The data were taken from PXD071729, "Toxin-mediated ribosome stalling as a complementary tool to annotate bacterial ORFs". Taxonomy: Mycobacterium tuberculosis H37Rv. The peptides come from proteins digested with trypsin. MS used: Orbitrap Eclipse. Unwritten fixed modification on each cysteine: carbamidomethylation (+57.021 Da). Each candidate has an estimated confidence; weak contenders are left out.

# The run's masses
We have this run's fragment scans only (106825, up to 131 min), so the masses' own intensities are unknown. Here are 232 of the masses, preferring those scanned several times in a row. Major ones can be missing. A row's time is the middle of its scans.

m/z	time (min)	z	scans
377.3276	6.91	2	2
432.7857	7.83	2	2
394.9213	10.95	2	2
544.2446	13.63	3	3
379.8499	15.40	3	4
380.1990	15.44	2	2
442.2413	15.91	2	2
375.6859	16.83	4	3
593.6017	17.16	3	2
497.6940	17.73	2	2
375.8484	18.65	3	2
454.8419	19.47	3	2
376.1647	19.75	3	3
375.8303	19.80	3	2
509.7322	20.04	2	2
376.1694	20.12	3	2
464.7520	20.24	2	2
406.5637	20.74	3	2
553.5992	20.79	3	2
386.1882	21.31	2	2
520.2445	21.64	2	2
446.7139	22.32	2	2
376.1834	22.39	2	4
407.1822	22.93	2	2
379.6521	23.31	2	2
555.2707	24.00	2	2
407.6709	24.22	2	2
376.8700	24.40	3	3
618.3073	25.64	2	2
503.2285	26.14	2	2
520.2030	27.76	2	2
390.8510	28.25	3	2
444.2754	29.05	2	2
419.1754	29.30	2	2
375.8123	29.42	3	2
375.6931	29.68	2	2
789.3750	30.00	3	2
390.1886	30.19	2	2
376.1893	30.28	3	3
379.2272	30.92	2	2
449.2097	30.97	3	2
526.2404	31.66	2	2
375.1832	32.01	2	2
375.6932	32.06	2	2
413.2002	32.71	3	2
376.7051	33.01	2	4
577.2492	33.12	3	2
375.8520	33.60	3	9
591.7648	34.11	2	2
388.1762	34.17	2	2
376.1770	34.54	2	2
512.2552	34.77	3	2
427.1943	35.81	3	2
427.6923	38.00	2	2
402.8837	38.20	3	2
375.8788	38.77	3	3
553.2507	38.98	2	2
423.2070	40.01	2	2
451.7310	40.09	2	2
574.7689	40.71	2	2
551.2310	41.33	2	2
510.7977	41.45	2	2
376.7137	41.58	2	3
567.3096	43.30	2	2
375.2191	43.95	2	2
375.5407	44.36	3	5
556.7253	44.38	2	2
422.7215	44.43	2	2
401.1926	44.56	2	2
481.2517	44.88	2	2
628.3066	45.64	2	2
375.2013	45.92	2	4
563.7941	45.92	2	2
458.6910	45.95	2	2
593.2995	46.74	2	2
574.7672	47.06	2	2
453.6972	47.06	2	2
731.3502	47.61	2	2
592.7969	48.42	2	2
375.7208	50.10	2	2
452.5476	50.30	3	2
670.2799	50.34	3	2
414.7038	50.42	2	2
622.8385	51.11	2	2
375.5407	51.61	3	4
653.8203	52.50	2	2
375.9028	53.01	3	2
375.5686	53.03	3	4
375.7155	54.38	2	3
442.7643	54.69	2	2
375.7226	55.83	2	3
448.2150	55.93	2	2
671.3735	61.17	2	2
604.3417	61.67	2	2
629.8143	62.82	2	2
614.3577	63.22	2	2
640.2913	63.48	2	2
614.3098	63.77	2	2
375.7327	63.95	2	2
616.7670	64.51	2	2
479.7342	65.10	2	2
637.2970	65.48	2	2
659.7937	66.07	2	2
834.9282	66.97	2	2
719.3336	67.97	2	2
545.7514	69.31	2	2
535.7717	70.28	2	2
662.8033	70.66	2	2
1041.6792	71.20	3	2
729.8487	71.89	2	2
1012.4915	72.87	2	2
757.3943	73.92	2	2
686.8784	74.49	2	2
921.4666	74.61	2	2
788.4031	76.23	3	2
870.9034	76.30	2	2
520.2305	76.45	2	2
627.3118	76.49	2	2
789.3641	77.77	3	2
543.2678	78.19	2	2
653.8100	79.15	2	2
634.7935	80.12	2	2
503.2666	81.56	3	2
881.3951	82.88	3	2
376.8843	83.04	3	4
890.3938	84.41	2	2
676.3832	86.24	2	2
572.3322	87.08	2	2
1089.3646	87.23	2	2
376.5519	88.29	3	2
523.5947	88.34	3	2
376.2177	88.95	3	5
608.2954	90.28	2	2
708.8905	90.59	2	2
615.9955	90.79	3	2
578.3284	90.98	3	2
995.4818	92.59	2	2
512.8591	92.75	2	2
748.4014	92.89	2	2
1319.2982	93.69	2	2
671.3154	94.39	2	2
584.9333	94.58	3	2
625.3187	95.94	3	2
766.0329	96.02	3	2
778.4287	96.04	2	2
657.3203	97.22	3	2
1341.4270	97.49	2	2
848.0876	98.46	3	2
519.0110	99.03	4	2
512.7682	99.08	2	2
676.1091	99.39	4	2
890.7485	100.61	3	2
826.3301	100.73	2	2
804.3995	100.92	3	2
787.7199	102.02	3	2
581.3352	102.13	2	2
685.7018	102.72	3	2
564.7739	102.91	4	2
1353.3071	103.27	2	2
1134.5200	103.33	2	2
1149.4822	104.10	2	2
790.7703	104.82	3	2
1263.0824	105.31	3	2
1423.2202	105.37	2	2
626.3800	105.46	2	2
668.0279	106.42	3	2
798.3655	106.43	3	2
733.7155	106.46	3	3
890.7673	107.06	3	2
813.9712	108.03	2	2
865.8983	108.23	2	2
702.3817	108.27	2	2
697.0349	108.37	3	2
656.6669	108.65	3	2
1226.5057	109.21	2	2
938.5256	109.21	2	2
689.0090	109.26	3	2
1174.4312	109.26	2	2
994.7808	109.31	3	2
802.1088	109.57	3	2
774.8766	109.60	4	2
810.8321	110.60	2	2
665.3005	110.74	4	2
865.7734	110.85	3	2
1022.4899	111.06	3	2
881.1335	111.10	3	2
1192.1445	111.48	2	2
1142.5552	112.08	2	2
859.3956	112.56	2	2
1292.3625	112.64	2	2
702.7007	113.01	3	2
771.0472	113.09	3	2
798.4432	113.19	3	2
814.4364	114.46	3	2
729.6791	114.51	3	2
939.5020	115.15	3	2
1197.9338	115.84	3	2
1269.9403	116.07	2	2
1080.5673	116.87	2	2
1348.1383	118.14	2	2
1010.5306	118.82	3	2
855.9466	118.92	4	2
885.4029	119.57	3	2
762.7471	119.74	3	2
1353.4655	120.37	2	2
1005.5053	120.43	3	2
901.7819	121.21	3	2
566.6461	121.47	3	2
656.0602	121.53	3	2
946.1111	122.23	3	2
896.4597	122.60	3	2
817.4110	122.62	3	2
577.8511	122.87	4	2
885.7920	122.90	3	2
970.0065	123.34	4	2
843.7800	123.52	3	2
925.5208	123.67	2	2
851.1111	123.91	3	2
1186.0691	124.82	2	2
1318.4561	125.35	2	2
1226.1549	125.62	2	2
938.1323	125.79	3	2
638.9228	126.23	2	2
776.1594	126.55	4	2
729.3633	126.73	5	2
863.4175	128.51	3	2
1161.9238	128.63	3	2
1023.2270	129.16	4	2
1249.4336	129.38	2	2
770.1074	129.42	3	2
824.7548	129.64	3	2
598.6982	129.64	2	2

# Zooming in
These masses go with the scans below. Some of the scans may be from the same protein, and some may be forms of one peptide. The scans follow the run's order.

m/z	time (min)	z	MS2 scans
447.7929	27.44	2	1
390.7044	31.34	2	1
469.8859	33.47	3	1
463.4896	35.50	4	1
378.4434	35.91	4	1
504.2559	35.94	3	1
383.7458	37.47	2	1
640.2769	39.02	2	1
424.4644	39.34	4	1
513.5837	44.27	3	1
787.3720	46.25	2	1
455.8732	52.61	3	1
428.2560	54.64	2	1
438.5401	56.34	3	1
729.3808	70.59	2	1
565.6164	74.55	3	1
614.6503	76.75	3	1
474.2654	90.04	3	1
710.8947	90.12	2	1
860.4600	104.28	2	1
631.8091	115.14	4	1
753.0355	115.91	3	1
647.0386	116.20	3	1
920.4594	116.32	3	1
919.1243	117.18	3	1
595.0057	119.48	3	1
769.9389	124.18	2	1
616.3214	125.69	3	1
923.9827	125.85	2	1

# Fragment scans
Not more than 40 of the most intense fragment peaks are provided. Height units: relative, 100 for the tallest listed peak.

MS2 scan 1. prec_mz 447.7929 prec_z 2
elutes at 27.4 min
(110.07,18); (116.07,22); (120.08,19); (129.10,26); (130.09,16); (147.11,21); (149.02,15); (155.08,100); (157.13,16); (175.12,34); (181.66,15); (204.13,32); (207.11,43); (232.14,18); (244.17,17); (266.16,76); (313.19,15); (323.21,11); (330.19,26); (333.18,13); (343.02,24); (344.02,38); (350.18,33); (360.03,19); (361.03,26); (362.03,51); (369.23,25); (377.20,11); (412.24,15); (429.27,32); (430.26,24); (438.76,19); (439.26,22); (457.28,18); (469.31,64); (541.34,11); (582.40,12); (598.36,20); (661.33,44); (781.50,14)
Ions assigned: 147.11 = y1; 469.31 = y4; 582.40 = y5; 781.50 = y7; 313.19 = b3; 129.10 = y1-18; 130.09 = y1-17; 157.13 = a2
Possible sequences:
- IAQLPPKK - 90%
From: Biotin-dependent acetyl-/propionyl-coenzyme A carboxylase beta5 subunit (accD5, P9WQH7)

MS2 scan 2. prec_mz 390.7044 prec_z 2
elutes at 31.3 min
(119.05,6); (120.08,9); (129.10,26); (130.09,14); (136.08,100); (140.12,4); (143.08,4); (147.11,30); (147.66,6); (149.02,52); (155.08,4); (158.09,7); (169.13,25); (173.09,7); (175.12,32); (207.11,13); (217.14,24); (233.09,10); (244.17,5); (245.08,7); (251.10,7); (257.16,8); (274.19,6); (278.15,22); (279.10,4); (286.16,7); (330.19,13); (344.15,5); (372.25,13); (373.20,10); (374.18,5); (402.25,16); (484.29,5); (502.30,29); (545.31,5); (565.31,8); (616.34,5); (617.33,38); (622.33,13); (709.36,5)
Ions assigned: 175.12 = y1; 402.25 = y4; 565.31 = y5; 622.33 = y6; 709.36 = y7; 158.09 = y1-17; 136.08 = imm Y
Possible sequences:
- ASGYGGIR - 99%
From: Double hotdog hydratase (Rv0216, I6Y340)

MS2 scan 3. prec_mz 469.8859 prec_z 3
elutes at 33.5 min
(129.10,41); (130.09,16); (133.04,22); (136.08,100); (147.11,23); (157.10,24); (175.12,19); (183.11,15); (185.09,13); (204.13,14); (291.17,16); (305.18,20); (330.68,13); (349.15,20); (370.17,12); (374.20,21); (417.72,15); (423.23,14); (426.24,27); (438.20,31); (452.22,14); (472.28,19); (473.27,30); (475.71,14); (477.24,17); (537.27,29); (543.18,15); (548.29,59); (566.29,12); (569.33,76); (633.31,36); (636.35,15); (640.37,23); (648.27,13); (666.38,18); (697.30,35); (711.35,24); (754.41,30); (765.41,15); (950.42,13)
Ions assigned: 147.11 = y1; 291.17 = y3; 438.20 = y4; 537.27 = y5; 697.30 = y6; 349.15 = y6^2; 477.24 = b5; 548.29 = b6; 711.35 = b7; 129.10 = y1-18; 130.09 = y1-17; 374.20 = y4-64; 473.27 = y5-64; 633.31 = y6-64; 183.11 = b2-17; 133.04 = imm C(cam); 136.08 = imm Y
Possible sequences:
- KAYGGAYCVM[+15.9949]GSK - 99%
From: Biotin-dependent acetyl-/propionyl-coenzyme A carboxylase beta5 subunit (accD5, P9WQH7)

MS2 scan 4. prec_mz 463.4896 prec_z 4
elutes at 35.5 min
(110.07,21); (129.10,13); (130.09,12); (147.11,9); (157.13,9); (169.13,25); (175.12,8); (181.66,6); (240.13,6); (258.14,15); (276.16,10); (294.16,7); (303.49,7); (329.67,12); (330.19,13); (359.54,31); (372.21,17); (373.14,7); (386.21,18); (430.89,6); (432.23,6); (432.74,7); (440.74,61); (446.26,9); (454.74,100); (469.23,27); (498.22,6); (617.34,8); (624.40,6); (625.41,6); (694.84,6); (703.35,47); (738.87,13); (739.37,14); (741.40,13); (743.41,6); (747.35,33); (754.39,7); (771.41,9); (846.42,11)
Ions assigned: 147.11 = y1; 276.16 = y2; 446.26 = y4; 747.35 = y7; 846.42 = y8; 329.67 = b5^2; 771.41 = b6; 386.21 = b6^2; 454.74 = b7^2; 303.49 = b7^3; 430.89 = b11^3; 703.35 = b12^2; 469.23 = b12^3; 738.87 = b13^2; 129.10 = y1-18; 130.09 = y1-17; 258.14 = y2-18; 754.39 = b6-17; 694.84 = b12-17^2; 373.14 = GEDA internal; 498.22 = PVGED internal; 110.07 = imm H; 739.37 = b13^2 iso1
Possible sequences:
- RREESLHPVGEDAVEK - 99%
From: Biotin-dependent acetyl-/propionyl-coenzyme A carboxylase beta5 subunit (accD5, P9WQH7)

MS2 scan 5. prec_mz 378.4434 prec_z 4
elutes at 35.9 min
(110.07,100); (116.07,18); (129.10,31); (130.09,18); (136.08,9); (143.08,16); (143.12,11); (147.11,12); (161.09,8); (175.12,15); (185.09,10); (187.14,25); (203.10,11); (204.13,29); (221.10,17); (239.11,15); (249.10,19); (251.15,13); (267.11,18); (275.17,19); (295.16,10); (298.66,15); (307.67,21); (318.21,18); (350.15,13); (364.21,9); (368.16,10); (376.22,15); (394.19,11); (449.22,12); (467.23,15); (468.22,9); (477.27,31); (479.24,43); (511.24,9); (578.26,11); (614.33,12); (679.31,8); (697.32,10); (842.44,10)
Ions assigned: 147.11 = y1; 204.13 = y2; 275.17 = y3; 376.22 = y4; 477.27 = y5; 614.33 = y6; 307.67 = y6^2; 364.21 = y7^2; 842.44 = y8; 449.22 = b8^2; 129.10 = y1-18; 130.09 = y1-17; 298.66 = y6-18^2; 161.09 = a2; 185.09 = TT-18 internal; 203.10 = TT internal; 221.10 = HT-18 internal; 239.11 = HT internal; 249.10 = EH-18 internal; 251.15 = IH internal; 267.11 = EH internal; 350.15 = TEH-18 internal; 368.16 = TEH internal; 467.23 = HTID internal; 110.07 = imm H
Possible sequences:
- STEHTIDIHTTAGK - 99%
From: Biotin-dependent acetyl-/propionyl-coenzyme A carboxylase beta5 subunit (accD5, P9WQH7)

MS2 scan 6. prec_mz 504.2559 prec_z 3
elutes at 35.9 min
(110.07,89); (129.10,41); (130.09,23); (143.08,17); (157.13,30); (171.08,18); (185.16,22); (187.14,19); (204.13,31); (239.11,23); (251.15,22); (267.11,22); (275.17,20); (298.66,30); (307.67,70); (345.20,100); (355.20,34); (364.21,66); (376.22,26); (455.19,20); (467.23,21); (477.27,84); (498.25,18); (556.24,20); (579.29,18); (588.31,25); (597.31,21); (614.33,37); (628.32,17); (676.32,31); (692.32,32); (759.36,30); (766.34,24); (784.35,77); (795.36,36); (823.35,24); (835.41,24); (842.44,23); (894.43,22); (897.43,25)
Same neutral mass as scan 5, at another charge and at about the same time. Shared peaks include scan 5's y2, y3, y4, y5, y6, y6^2, y7^2 and y8.
Ions assigned: 204.13 = y2; 275.17 = y3; 376.22 = y4; 477.27 = y5; 614.33 = y6; 307.67 = y6^2; 364.21 = y7^2; 842.44 = y8; 597.31 = y11^2; 455.19 = b4; 556.24 = b5; 784.35 = b7; 897.43 = b8; 129.10 = y1-18; 130.09 = y1-17; 298.66 = y6-18^2; 355.20 = y7-18^2; 588.31 = y11-18^2; 171.08 = b2-18; 766.34 = b7-18; 498.25 = prec-18^3; 239.11 = HT internal; 251.15 = IH internal; 267.11 = EH internal; 467.23 = HTID internal; 110.07 = imm H
Possible sequences:
- STEHTIDIHTTAGK - 99%
From: Biotin-dependent acetyl-/propionyl-coenzyme A carboxylase beta5 subunit (accD5, P9WQH7)

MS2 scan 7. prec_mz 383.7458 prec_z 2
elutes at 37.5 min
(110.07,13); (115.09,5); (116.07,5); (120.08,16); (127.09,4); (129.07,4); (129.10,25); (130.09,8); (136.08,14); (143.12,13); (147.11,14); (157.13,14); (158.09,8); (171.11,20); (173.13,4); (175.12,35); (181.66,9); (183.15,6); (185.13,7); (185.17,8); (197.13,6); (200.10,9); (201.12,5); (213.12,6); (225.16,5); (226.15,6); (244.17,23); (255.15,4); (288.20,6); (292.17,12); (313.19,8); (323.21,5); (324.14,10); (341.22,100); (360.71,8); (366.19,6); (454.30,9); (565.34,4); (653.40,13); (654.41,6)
Compared with scan 1, the neutral mass is about 128.09 Da lighter. Recurring here: scan 1's b3 and y1. Moved by the same mass: that scan's y4 to 341.22 (y3 here), y5 to 454.30 (y4 here), y7 to 653.40 (y6 here).
Ions assigned: 147.11 = y1; 244.17 = y2; 341.22 = y3; 454.30 = y4; 653.40 = y6; 185.13 = b2; 313.19 = b3; 129.10 = y1-18; 130.09 = y1-17; 226.15 = y2-18; 323.21 = y3-18; 565.34 = y5-17; 157.13 = a2; 200.10 = AQ internal
Possible sequences:
- IAQLPPK - 99%
From: Biotin-dependent acetyl-/propionyl-coenzyme A carboxylase beta5 subunit (accD5, P9WQH7)

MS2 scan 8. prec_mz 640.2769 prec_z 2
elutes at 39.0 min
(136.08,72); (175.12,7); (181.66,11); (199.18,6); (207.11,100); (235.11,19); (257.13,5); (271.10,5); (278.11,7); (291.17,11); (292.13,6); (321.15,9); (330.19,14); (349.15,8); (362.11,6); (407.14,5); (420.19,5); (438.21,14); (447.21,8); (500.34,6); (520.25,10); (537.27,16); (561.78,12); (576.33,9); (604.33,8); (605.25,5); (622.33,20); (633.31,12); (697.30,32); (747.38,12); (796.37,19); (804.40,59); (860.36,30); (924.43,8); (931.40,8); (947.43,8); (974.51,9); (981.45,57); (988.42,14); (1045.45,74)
Against scan 3, the neutral mass is about 128.10 Da lighter. Recurring here: that scan's y3, y4, y5 and y6. Shifted by that mass: scan 3's b5 to 349.15 (b4 here), b6 to 420.19 (b5 here).
Ions assigned: 291.17 = y3; 438.21 = y4; 537.27 = y5; 697.30 = y6; 860.36 = y7; 931.40 = y8; 988.42 = y9; 1045.45 = y10; 235.11 = b2; 292.13 = b3; 349.15 = b4; 420.19 = b5; 633.31 = y6-64; 796.37 = y7-64; 981.45 = y10-64; 207.11 = a2; 278.11 = YGG internal; 407.14 = CVM[+15.9949] internal; 136.08 = imm Y
Possible sequences:
- AYGGAYCVM[+15.9949]GSK - 99%
From: Biotin-dependent acetyl-/propionyl-coenzyme A carboxylase beta5 subunit (accD5, P9WQH7)

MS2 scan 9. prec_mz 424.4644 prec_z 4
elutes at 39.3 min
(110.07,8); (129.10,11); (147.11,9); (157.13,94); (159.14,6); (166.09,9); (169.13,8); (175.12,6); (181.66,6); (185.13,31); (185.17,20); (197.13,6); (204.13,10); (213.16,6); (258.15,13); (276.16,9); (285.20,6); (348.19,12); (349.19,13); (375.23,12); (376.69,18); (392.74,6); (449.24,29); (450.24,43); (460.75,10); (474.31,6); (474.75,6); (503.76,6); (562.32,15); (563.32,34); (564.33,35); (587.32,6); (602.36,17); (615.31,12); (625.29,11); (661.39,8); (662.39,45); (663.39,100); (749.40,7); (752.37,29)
Against scan 4, this peptide measures about 156.10 Da lighter. The peaks in common include that scan's y1 and y2. Shifted by that mass, divided by the ion's charge: that scan's b6 to 615.31 (b5 here), b7^2 to 376.69 (b6^2 here), b12^2 to 625.29 (b11^2 here).
Ions assigned: 147.11 = y1; 276.16 = y2; 375.23 = y3; 615.31 = b5; 752.37 = b6; 376.69 = b6^2; 474.75 = b8^2; 625.29 = b11^2; 129.10 = y1-18; 258.15 = y2-18; 587.32 = a5; 110.07 = imm H
Possible sequences:
- REESLHPVGEDAVEK - 99%
From: Biotin-dependent acetyl-/propionyl-coenzyme A carboxylase beta5 subunit (accD5, P9WQH7)
Probable second peptide in the scan: AIVITGSGK/2 at m/z 423.26, with 185.13 = b2; 204.13 = y2; 348.19 = y4; 449.24 = y5; 562.32 = y6; 661.39 = y7

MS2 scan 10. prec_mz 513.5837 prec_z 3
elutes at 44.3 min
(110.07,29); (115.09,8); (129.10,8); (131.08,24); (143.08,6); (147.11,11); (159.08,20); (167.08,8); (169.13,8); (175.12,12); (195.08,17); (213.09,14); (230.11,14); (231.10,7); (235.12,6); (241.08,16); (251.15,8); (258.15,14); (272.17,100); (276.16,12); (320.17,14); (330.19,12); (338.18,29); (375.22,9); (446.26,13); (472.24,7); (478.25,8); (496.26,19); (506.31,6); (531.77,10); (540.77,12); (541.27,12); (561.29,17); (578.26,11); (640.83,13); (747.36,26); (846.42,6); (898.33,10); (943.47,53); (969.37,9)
Relative to scan 9, this peptide measures about 156.10 Da lighter. The peaks in common include scan 9's y1, y2 and y3.
Ions assigned: 147.11 = y1; 276.16 = y2; 375.22 = y3; 446.26 = y4; 561.29 = y5; 747.36 = y7; 846.42 = y8; 943.47 = y9; 472.24 = y9^2; 540.77 = y10^2; 640.83 = y12^2; 129.10 = y1-18; 258.15 = y2-18; 531.77 = y10-18^2; 241.08 = b2-18; 578.26 = b5-18; 231.10 = a2; 235.12 = HP internal; 251.15 = LH internal; 320.17 = SLH-18 internal; 338.18 = SLH internal; 110.07 = imm H; 541.27 = y10^2 iso1
Possible sequences:
- EESLHPVGEDAVEK - 99%
From: Biotin-dependent acetyl-/propionyl-coenzyme A carboxylase beta5 subunit (accD5, P9WQH7)

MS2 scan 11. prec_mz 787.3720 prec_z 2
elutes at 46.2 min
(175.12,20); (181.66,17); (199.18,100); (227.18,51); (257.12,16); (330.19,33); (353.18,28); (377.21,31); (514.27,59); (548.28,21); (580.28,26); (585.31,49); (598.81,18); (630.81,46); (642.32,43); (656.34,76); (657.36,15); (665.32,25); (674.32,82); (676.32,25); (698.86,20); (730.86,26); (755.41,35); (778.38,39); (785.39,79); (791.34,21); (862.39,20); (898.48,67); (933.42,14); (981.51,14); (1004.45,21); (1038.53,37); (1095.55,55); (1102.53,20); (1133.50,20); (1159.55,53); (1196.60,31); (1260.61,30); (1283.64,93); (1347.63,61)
Ions assigned: 676.32 = y6; 791.34 = y7; 933.42 = y9; 1004.45 = y10; 1133.50 = y11; 257.12 = b2; 353.18 = b3-17
Possible sequences:
- QQLAEAAAN[+0.9840]GEDIDK - 90%
From: Biotin-dependent acetyl-/propionyl-coenzyme A carboxylase beta5 subunit (accD5, P9WQH7)

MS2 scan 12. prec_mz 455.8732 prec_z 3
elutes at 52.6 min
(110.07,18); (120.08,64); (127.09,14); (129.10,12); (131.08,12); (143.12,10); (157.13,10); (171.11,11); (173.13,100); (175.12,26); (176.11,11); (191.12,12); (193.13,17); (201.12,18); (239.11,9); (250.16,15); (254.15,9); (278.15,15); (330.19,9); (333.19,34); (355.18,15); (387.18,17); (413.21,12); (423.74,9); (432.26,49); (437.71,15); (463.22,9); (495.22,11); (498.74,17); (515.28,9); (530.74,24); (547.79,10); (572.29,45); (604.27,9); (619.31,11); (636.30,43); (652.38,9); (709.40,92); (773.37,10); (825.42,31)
Ions assigned: 175.12 = y1; 636.30 = y5; 387.18 = y6^2; 437.71 = y7^2; 495.22 = y8^2; 530.74 = y9^2; 604.27 = y10^2; 515.28 = y4-64; 572.29 = y5-64; 355.18 = y6-64^2; 463.22 = y8-64^2; 498.74 = y9-64^2; 131.08 = a2; 278.15 = a3; 110.07 = imm H; 120.08 = imm F
Possible sequences:
- GTFADTHGWM[+15.9949]AR - 99%
From: Branched-chain-amino-acid aminotransferase (ilvE, P9WQ75)

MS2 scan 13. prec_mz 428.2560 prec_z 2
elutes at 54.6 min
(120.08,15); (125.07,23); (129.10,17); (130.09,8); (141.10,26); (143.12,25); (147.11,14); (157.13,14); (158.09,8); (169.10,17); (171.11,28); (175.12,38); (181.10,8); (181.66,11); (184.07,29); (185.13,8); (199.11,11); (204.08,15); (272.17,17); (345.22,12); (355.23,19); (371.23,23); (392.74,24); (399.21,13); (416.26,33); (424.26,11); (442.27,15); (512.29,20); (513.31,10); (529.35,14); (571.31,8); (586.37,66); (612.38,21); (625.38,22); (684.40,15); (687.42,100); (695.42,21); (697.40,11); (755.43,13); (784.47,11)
Ions assigned: 175.12 = y1; 345.22 = y3; 416.26 = y4; 529.35 = y5; 586.37 = y6; 687.42 = y7; 784.47 = y8; 392.74 = y8^2; 169.10 = b2; 158.09 = y1-17; 141.10 = a2; 143.12 = GL-28 internal; 157.13 = LA-28 internal; 171.11 = GL internal; 181.10 = PT-18 internal; 185.13 = LA internal; 199.11 = PT internal; 355.23 = LAGL internal
Possible sequences:
- APTGLAGLR - 99%
From: Double hotdog hydratase (Rv0216, I6Y340)

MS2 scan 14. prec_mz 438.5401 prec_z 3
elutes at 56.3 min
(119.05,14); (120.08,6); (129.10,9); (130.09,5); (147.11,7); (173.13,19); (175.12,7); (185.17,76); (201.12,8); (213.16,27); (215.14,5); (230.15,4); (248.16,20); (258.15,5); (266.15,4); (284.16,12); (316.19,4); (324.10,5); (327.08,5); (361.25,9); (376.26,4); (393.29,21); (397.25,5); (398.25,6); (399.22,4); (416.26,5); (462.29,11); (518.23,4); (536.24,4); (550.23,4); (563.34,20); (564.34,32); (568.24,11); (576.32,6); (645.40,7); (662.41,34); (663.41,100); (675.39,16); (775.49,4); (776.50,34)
Ions assigned: 147.11 = y1; 536.24 = y4; 568.24 = b5; 129.10 = y1-18; 130.09 = y1-17; 258.15 = y2-18; 518.23 = y4-18; 550.23 = b5-18
Possible sequences:
- HSIDDPIEMEK - 90%
From: F420-dependent glucose-6-phosphate dehydrogenase (fgd1, P9WNE1)
Probable second peptide in the scan: VLVTTLTK/2 at m/z 437.78, with 213.16 = b2; 248.16 = y2; 361.25 = y3; 462.29 = y4; 563.34 = y5; 662.41 = y6; 775.49 = y7

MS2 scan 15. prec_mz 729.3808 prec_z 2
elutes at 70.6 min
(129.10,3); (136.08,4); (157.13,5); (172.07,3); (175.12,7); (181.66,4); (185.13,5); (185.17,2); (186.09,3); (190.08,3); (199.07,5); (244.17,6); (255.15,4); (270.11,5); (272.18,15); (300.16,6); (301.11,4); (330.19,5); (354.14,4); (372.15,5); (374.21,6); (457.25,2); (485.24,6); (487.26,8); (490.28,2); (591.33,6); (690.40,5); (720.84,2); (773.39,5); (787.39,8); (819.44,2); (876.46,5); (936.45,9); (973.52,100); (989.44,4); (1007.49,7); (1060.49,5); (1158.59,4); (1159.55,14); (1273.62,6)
Ions assigned: 175.12 = y1; 490.28 = y4; 591.33 = y5; 690.40 = y6; 819.44 = y7; 876.46 = y8; 973.52 = y9; 487.26 = y9^2; 1158.59 = y11; 1273.62 = y12; 185.13 = b2; 485.24 = b5; 157.13 = a2; 186.09 = GQ internal; 301.11 = DGQ internal; 372.15 = ADGQ internal
Possible sequences:
- IADGQPGEVTMALR - 90%
From: Branched-chain-amino-acid aminotransferase (ilvE, P9WQ75)

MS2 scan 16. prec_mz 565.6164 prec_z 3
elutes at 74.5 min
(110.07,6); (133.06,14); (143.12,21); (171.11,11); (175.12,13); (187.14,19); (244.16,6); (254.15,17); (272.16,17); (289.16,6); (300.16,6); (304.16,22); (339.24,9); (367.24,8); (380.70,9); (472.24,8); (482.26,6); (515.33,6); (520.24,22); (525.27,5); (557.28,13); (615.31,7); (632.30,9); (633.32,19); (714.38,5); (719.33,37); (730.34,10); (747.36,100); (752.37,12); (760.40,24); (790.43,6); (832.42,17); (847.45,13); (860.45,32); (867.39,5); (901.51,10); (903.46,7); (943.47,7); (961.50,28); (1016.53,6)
Against scan 10, the neutral mass is about 156.10 Da heavier. Recurring here: scan 10's y7, y9 and y9^2.
Ions assigned: 747.36 = y7; 943.47 = y9; 472.24 = y9^2; 615.31 = b5; 752.37 = b6; 730.34 = y7-17; 254.15 = PVG internal; 300.16 = AVE internal; 110.07 = imm H
Possible sequences:
- REESLHPVGEDAVEK - 60%
From: Biotin-dependent acetyl-/propionyl-coenzyme A carboxylase beta5 subunit (accD5, P9WQH7), if the peptide is right
Probable second peptide in the scan: GLTINLTDER/2 at m/z 566.30, with 171.11 = b2; 175.12 = y1; 272.16 = b3; 304.16 = y2; 520.24 = y4; 633.32 = y5; 860.45 = y7; 961.50 = y8

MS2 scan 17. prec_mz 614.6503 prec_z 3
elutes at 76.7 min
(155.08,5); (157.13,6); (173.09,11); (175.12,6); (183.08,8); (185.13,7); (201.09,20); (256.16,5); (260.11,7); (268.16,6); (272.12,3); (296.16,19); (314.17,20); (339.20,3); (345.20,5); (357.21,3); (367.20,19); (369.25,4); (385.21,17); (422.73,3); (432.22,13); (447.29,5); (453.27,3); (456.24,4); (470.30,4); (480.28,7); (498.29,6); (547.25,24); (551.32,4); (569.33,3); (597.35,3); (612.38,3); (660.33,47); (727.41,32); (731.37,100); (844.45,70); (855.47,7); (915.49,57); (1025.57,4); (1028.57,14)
Ions assigned: 175.12 = y1; 432.22 = y4; 547.25 = y5; 660.33 = y6
Possible sequences:
- ARAEAEAAQQRLDAGER - 60%
Probable second peptide in the scan: EALALALDQER/2 at m/z 614.83, with 201.09 = b2; 314.17 = b3; 385.21 = b4; 498.29 = b5; 569.33 = b6; 731.37 = y6; 844.45 = y7; 915.49 = y8; 1028.57 = y9

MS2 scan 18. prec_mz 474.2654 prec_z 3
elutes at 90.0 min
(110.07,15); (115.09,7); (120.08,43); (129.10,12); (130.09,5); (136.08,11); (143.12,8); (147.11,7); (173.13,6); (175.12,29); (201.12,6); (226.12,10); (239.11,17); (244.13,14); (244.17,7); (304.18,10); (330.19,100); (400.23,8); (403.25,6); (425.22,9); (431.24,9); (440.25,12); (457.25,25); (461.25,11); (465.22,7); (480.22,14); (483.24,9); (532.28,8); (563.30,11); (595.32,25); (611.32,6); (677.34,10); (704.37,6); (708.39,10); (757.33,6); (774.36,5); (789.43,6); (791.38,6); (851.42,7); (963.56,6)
Ions assigned: 175.12 = y1; 425.22 = y3; 595.32 = y5; 136.08 = imm Y
Possible sequences:
- IQEGVVSLGLYSR - 90%
From: Biotin-dependent acetyl-/propionyl-coenzyme A carboxylase beta5 subunit (accD5, P9WQH7)

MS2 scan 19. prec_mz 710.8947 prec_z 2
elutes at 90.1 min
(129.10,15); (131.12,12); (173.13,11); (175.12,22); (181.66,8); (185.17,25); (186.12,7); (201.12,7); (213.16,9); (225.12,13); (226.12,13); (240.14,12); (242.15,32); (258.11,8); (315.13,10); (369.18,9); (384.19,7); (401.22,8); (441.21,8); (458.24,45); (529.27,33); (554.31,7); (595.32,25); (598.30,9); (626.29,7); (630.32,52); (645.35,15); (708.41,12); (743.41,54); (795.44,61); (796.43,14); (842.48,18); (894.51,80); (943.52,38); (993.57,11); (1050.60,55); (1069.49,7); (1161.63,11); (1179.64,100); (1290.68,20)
Ions assigned: 175.12 = y1; 595.32 = y5; 708.41 = y6; 795.44 = y7; 894.51 = y8; 993.57 = y9; 1050.60 = y10; 1179.64 = y11; 242.15 = b2; 1161.63 = y11-18; 1290.68 = y12-17; 645.35 = y12-18^2; 225.12 = b2-17; 173.13 = SL-28 internal; 201.12 = SL internal; 258.11 = QE internal; 315.13 = QEG internal
Possible sequences:
- IQEGVVSLGLYSR - 99%
From: Biotin-dependent acetyl-/propionyl-coenzyme A carboxylase beta5 subunit (accD5, P9WQH7)
Probable second peptide in the scan: EKEAADGIEGSVTVLTAGPER/3 at m/z 710.36, with 401.22 = y3; 458.24 = y4; 529.27 = y5; 630.32 = y6; 743.41 = y7; 842.48 = y8; 943.52 = y9

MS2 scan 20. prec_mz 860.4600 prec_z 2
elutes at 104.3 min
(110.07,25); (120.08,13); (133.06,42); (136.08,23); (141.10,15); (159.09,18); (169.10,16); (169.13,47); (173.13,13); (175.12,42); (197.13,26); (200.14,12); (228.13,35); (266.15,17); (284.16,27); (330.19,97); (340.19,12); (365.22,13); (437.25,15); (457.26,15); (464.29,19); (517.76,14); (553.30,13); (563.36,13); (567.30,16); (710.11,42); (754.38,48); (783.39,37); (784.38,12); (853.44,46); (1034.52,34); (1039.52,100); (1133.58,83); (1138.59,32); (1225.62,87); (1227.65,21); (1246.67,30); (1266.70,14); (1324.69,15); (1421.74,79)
Ions assigned: 175.12 = y1; 437.25 = y3; 754.38 = y6; 853.44 = y7; 1039.52 = y8; 1138.59 = y9; 1225.62 = y10; 1324.69 = y11; 1421.74 = y12; 228.13 = b3; 200.14 = a3; 141.10 = AP-28 internal; 169.10 = AP internal; 169.13 = PV-28 internal; 197.13 = PV internal; 266.15 = PVS-18 internal; 284.16 = PVS internal; 136.08 = imm Y; 159.09 = imm W
Possible sequences:
- GGIAPVSVWVSTEYVR - 99%
From: Branched-chain-amino-acid aminotransferase (ilvE, P9WQ75)

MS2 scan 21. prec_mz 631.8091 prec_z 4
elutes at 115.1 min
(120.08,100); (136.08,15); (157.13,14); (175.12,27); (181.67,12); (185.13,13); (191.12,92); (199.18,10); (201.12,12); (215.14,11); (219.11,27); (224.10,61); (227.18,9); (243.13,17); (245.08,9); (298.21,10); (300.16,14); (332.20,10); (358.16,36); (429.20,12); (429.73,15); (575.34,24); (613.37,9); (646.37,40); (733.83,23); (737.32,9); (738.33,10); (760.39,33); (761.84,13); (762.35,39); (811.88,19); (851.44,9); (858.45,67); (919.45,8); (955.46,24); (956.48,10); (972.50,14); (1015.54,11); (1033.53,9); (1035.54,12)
Ions assigned: none
Possible sequences: no peptide assigned

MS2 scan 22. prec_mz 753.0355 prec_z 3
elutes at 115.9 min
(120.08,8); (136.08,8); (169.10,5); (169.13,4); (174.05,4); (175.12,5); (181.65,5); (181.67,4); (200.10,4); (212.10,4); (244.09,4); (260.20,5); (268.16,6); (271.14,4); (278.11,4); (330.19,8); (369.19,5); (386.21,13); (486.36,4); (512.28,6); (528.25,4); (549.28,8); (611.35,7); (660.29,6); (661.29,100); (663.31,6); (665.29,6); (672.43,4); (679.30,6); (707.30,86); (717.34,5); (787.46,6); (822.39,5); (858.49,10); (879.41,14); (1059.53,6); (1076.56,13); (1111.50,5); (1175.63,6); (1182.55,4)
Ions assigned: 175.12 = y1; 386.21 = y3; 549.28 = y4; 822.39 = y6; 879.41 = y7; 1111.50 = y9; 1182.55 = y10; 278.11 = b2; 369.19 = y3-17; 120.08 = imm F; 136.08 = imm Y
Possible sequences:
- YNPAVIAQAFATMGCLYPNR - 90%
From: F420-dependent glucose-6-phosphate dehydrogenase (fgd1, P9WNE1)

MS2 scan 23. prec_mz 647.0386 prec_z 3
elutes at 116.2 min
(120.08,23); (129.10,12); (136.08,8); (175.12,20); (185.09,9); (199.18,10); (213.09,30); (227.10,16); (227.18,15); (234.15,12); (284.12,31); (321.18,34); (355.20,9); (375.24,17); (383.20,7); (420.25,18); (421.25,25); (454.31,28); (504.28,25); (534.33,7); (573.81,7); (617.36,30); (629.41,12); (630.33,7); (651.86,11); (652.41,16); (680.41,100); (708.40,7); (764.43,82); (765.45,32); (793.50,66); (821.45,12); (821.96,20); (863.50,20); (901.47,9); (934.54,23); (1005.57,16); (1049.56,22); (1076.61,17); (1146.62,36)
Ions assigned: 175.12 = y1; 375.24 = y3; 504.28 = y4; 617.36 = y5; 764.43 = y6; 863.50 = y7; 934.54 = y8; 1049.56 = y9; 1146.62 = y10; 573.81 = y10^2; 454.31 = b4; 680.41 = b6; 793.50 = b7; 1005.57 = b9; 1076.61 = b10; 185.09 = PD-28 internal; 213.09 = PD internal; 227.10 = PE internal; 284.12 = PDA internal; 383.20 = PDAV internal; 120.08 = imm F
Possible sequences:
- RLAIPELPDAVFIESLR - 99%
From: Branched-chain-amino-acid aminotransferase (ilvE, P9WQ75)

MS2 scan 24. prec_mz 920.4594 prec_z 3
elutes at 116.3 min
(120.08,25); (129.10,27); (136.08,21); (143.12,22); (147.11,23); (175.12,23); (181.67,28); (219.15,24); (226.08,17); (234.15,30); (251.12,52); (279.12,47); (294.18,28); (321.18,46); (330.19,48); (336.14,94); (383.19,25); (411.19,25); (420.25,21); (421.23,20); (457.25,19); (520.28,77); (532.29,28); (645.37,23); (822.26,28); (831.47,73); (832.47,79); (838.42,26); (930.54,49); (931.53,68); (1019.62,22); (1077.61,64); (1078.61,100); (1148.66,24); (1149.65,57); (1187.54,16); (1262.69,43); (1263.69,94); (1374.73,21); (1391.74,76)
Ions assigned: 147.11 = y1; 294.18 = y2; 520.28 = y4; 838.42 = y7; 1187.54 = y10; 129.10 = y1-18; 411.19 = y7-17^2; 219.15 = a2; 120.08 = imm F; 136.08 = imm Y
Possible sequences:
- VFLGVGTGEALNEIATGYEGAW[+3.9949]PEFK - 40%
From: F420-dependent glucose-6-phosphate dehydrogenase (fgd1, P9WNE1), if the peptide is right

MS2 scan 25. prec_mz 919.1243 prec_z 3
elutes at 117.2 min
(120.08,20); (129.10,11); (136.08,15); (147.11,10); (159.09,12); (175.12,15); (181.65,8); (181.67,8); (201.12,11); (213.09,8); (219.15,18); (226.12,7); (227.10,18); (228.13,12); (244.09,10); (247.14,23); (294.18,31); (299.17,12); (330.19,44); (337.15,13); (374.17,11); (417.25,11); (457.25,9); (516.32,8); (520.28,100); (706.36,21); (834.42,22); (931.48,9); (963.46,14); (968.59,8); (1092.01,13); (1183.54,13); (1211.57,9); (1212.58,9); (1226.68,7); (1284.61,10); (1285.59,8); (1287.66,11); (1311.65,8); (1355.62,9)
Ions assigned: 147.11 = y1; 294.18 = y2; 520.28 = y4; 706.36 = y5; 834.42 = y7; 963.46 = y8; 1183.54 = y10; 1355.62 = y12; 1092.01 = y20^2; 247.14 = b2; 417.25 = b4; 516.32 = b5; 931.48 = b10; 1287.66 = b13; 129.10 = y1-18; 219.15 = a2; 227.10 = PE internal; 228.13 = LN internal; 244.09 = NE internal; 299.17 = ALN internal; 374.17 = PEF internal; 120.08 = imm F; 136.08 = imm Y; 159.09 = imm W
Possible sequences:
- VFLGVGTGEALNEIATGYEGAWPEFK - 99%
From: F420-dependent glucose-6-phosphate dehydrogenase (fgd1, P9WNE1)

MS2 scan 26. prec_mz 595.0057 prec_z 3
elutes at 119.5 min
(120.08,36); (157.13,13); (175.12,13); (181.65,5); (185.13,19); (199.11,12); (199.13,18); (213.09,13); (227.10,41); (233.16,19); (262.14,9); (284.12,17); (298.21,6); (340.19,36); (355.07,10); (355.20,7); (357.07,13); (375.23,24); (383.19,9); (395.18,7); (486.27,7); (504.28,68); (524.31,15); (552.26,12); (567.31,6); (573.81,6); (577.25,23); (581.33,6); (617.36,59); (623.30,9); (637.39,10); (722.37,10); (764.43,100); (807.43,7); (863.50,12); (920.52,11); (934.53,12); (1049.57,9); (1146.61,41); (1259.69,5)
Relative to scan 23, the neutral mass is about 156.10 Da lighter. Shared peaks include that scan's y4, y5, y6, y7, y8, y9, y10 and y10^2. Shifted by that mass: that scan's b4 to 298.21 (b3 here), b6 to 524.31 (b5 here), b7 to 637.39 (b6 here), b10 to 920.52 (b9 here).
Ions assigned: 175.12 = y1; 375.23 = y3; 504.28 = y4; 617.36 = y5; 764.43 = y6; 863.50 = y7; 934.53 = y8; 1049.57 = y9; 1146.61 = y10; 573.81 = y10^2; 1259.69 = y11; 185.13 = b2; 298.21 = b3; 524.31 = b5; 637.39 = b6; 920.52 = b9; 486.27 = y4-18; 157.13 = a2; 199.11 = PE-28 internal; 213.09 = PD internal; 227.10 = PE internal; 284.12 = PDA internal; 340.19 = IPE internal; 383.19 = PDAV internal; 552.26 = PELPD internal; 623.30 = PELPDA internal; 120.08 = imm F
Possible sequences:
- LAIPELPDAVFIESLR - 99%
From: Branched-chain-amino-acid aminotransferase (ilvE, P9WQ75)

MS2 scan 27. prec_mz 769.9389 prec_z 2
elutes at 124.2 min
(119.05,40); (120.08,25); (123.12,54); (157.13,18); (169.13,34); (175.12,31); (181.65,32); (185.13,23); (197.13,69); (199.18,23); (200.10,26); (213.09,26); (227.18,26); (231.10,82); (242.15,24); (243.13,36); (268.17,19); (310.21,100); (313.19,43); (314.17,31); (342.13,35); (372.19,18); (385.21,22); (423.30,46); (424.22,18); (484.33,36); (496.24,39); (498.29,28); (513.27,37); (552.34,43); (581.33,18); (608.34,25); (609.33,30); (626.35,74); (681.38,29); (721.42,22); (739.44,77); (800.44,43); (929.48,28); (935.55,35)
Ions assigned: 800.44 = y7; 200.10 = b2; 313.19 = b3; 513.27 = b5; 626.35 = b6; 739.44 = b7; 935.55 = b9; 231.10 = y2-18; 424.22 = b4-18; 496.24 = b5-17; 608.34 = b6-18; 609.33 = b6-17; 721.42 = b7-18; 310.21 = IPV internal; 314.17 = ALE internal; 385.21 = ALEA internal; 423.30 = LIPV internal; 552.34 = PVLLE internal; 681.38 = PVLLEE internal
Possible sequences:
- QALEALIPVLLEET - 90%
From: Probable transcriptional regulatory protein (Probably TetR/AcrR-family) (Rv0302, O07229)

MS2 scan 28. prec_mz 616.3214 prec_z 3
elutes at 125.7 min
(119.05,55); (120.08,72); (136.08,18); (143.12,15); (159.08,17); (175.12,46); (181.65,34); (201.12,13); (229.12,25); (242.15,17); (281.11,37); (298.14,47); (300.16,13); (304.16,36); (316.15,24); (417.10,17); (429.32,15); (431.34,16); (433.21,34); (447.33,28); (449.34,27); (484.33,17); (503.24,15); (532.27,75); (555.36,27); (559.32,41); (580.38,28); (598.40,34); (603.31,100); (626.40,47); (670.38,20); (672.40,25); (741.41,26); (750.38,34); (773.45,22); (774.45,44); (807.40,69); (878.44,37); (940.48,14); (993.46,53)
Ions assigned: 175.12 = y1; 304.16 = y2; 433.21 = y3; 532.27 = y4; 603.31 = y5; 750.38 = y6; 807.40 = y7; 878.44 = y8; 993.46 = y9; 316.15 = b3; 670.38 = b6; 741.41 = b7; 298.14 = b3-18; 201.12 = SL internal; 229.12 = ID internal; 242.15 = LQ internal; 300.16 = AID internal; 120.08 = imm F
Possible sequences:
- DSLLQLAIDAGFAVEER - 99%
From: Branched-chain-amino-acid aminotransferase (ilvE, P9WQ75)

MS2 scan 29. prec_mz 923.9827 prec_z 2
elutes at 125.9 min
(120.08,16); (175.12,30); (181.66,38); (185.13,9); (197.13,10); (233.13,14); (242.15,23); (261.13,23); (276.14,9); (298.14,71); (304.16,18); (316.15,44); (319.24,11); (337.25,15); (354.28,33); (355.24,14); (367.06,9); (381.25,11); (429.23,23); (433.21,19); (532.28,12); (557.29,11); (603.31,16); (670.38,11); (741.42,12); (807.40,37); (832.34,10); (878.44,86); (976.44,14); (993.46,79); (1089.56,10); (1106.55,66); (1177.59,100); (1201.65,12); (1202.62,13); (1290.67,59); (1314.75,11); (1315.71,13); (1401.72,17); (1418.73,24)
Same neutral mass as scan 28, in a different charge state and at about the same time. Recurring here: scan 28's y1, y2, y3, y4, y5, y7, y8 and y9.
Ions assigned: 175.12 = y1; 304.16 = y2; 433.21 = y3; 532.28 = y4; 603.31 = y5; 807.40 = y7; 878.44 = y8; 993.46 = y9; 1106.55 = y10; 1177.59 = y11; 1290.67 = y12; 1418.73 = y13; 316.15 = b3; 429.23 = b4; 557.29 = b5; 670.38 = b6; 741.42 = b7; 976.44 = y9-17; 298.14 = b3-18; 185.13 = LA internal; 242.15 = LQ internal; 355.24 = LLQ internal; 120.08 = imm F
Possible sequences:
- DSLLQLAIDAGFAVEER - 99%
From: Branched-chain-amino-acid aminotransferase (ilvE, P9WQ75)

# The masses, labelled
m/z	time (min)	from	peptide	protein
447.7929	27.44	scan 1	IAQLPPKK	accD5
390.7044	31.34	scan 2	ASGYGGIR	Double hotdog hydratase (I6Y340)
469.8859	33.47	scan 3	KAYGGAYCVM[+15.9949]GSK	accD5
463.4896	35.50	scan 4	RREESLHPVGEDAVEK	accD5
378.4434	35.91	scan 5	STEHTIDIHTTAGK	accD5
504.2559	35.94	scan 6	STEHTIDIHTTAGK	accD5
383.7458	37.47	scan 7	IAQLPPK	accD5
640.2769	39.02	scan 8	AYGGAYCVM[+15.9949]GSK	accD5
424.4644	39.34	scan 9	REESLHPVGEDAVEK	accD5
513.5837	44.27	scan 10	EESLHPVGEDAVEK	accD5
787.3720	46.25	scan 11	QQLAEAAAN[+0.9840]GEDIDK	accD5
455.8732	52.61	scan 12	GTFADTHGWM[+15.9949]AR	ilvE
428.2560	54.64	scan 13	APTGLAGLR	Double hotdog hydratase (I6Y340)
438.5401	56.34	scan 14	HSIDDPIEMEK	fgd1
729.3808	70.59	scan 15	IADGQPGEVTMALR	ilvE
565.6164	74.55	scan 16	REESLHPVGEDAVEK (uncertain)	accD5, if the peptide is right
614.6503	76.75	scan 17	ARAEAEAAQQRLDAGER (uncertain)	-
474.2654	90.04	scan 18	IQEGVVSLGLYSR	accD5
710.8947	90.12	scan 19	IQEGVVSLGLYSR	accD5
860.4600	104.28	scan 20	GGIAPVSVWVSTEYVR	ilvE
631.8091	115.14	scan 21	unassigned	-
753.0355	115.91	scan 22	YNPAVIAQAFATMGCLYPNR	fgd1
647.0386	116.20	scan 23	RLAIPELPDAVFIESLR	ilvE
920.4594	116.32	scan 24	VFLGVGTGEALNEIATGYEGAW[+3.9949]PEFK (only a guess)	fgd1, if the peptide is right
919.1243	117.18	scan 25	VFLGVGTGEALNEIATGYEGAWPEFK	fgd1
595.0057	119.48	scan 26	LAIPELPDAVFIESLR	ilvE
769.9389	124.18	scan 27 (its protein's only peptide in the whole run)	QALEALIPVLLEET	Probable transcriptional regulatory protein (Probably TetR/AcrR-family) (O07229) (rests on one peptide)
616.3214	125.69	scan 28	DSLLQLAIDAGFAVEER	ilvE
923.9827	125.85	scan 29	DSLLQLAIDAGFAVEER	ilvE

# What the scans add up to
- Scans 1, 3, 4, 5, 6, 7, 8, 9, 10, 11, 18 and 19: 10 peptides of Biotin-dependent acetyl-/propionyl-coenzyme A carboxylase beta5 subunit (accD5, P9WQH7). These scans cover residues 15-28, 35-50, 157-169, 430-442, 472-486 and 535-542 of its 548 residues. Scan 16 may belong here too.
- Scans 2 and 13: 2 peptides of Double hotdog hydratase (Rv0216, I6Y340). These scans cover residues 2-9 and 128-136 of its 337 residues.
- Scans 12, 15, 20, 23, 26, 28 and 29: 6 peptides of Branched-chain-amino-acid aminotransferase (ilvE, P9WQ75). These scans cover residues 108-124, 179-194, 274-290, 333-346 and 355-366 of its 368 residues.
- Scans 14, 22 and 25: 3 peptides of F420-dependent glucose-6-phosphate dehydrogenase (fgd1, P9WNE1). These scans cover residues 81-126 and 260-270 of its 336 residues. Scan 24 may belong here too.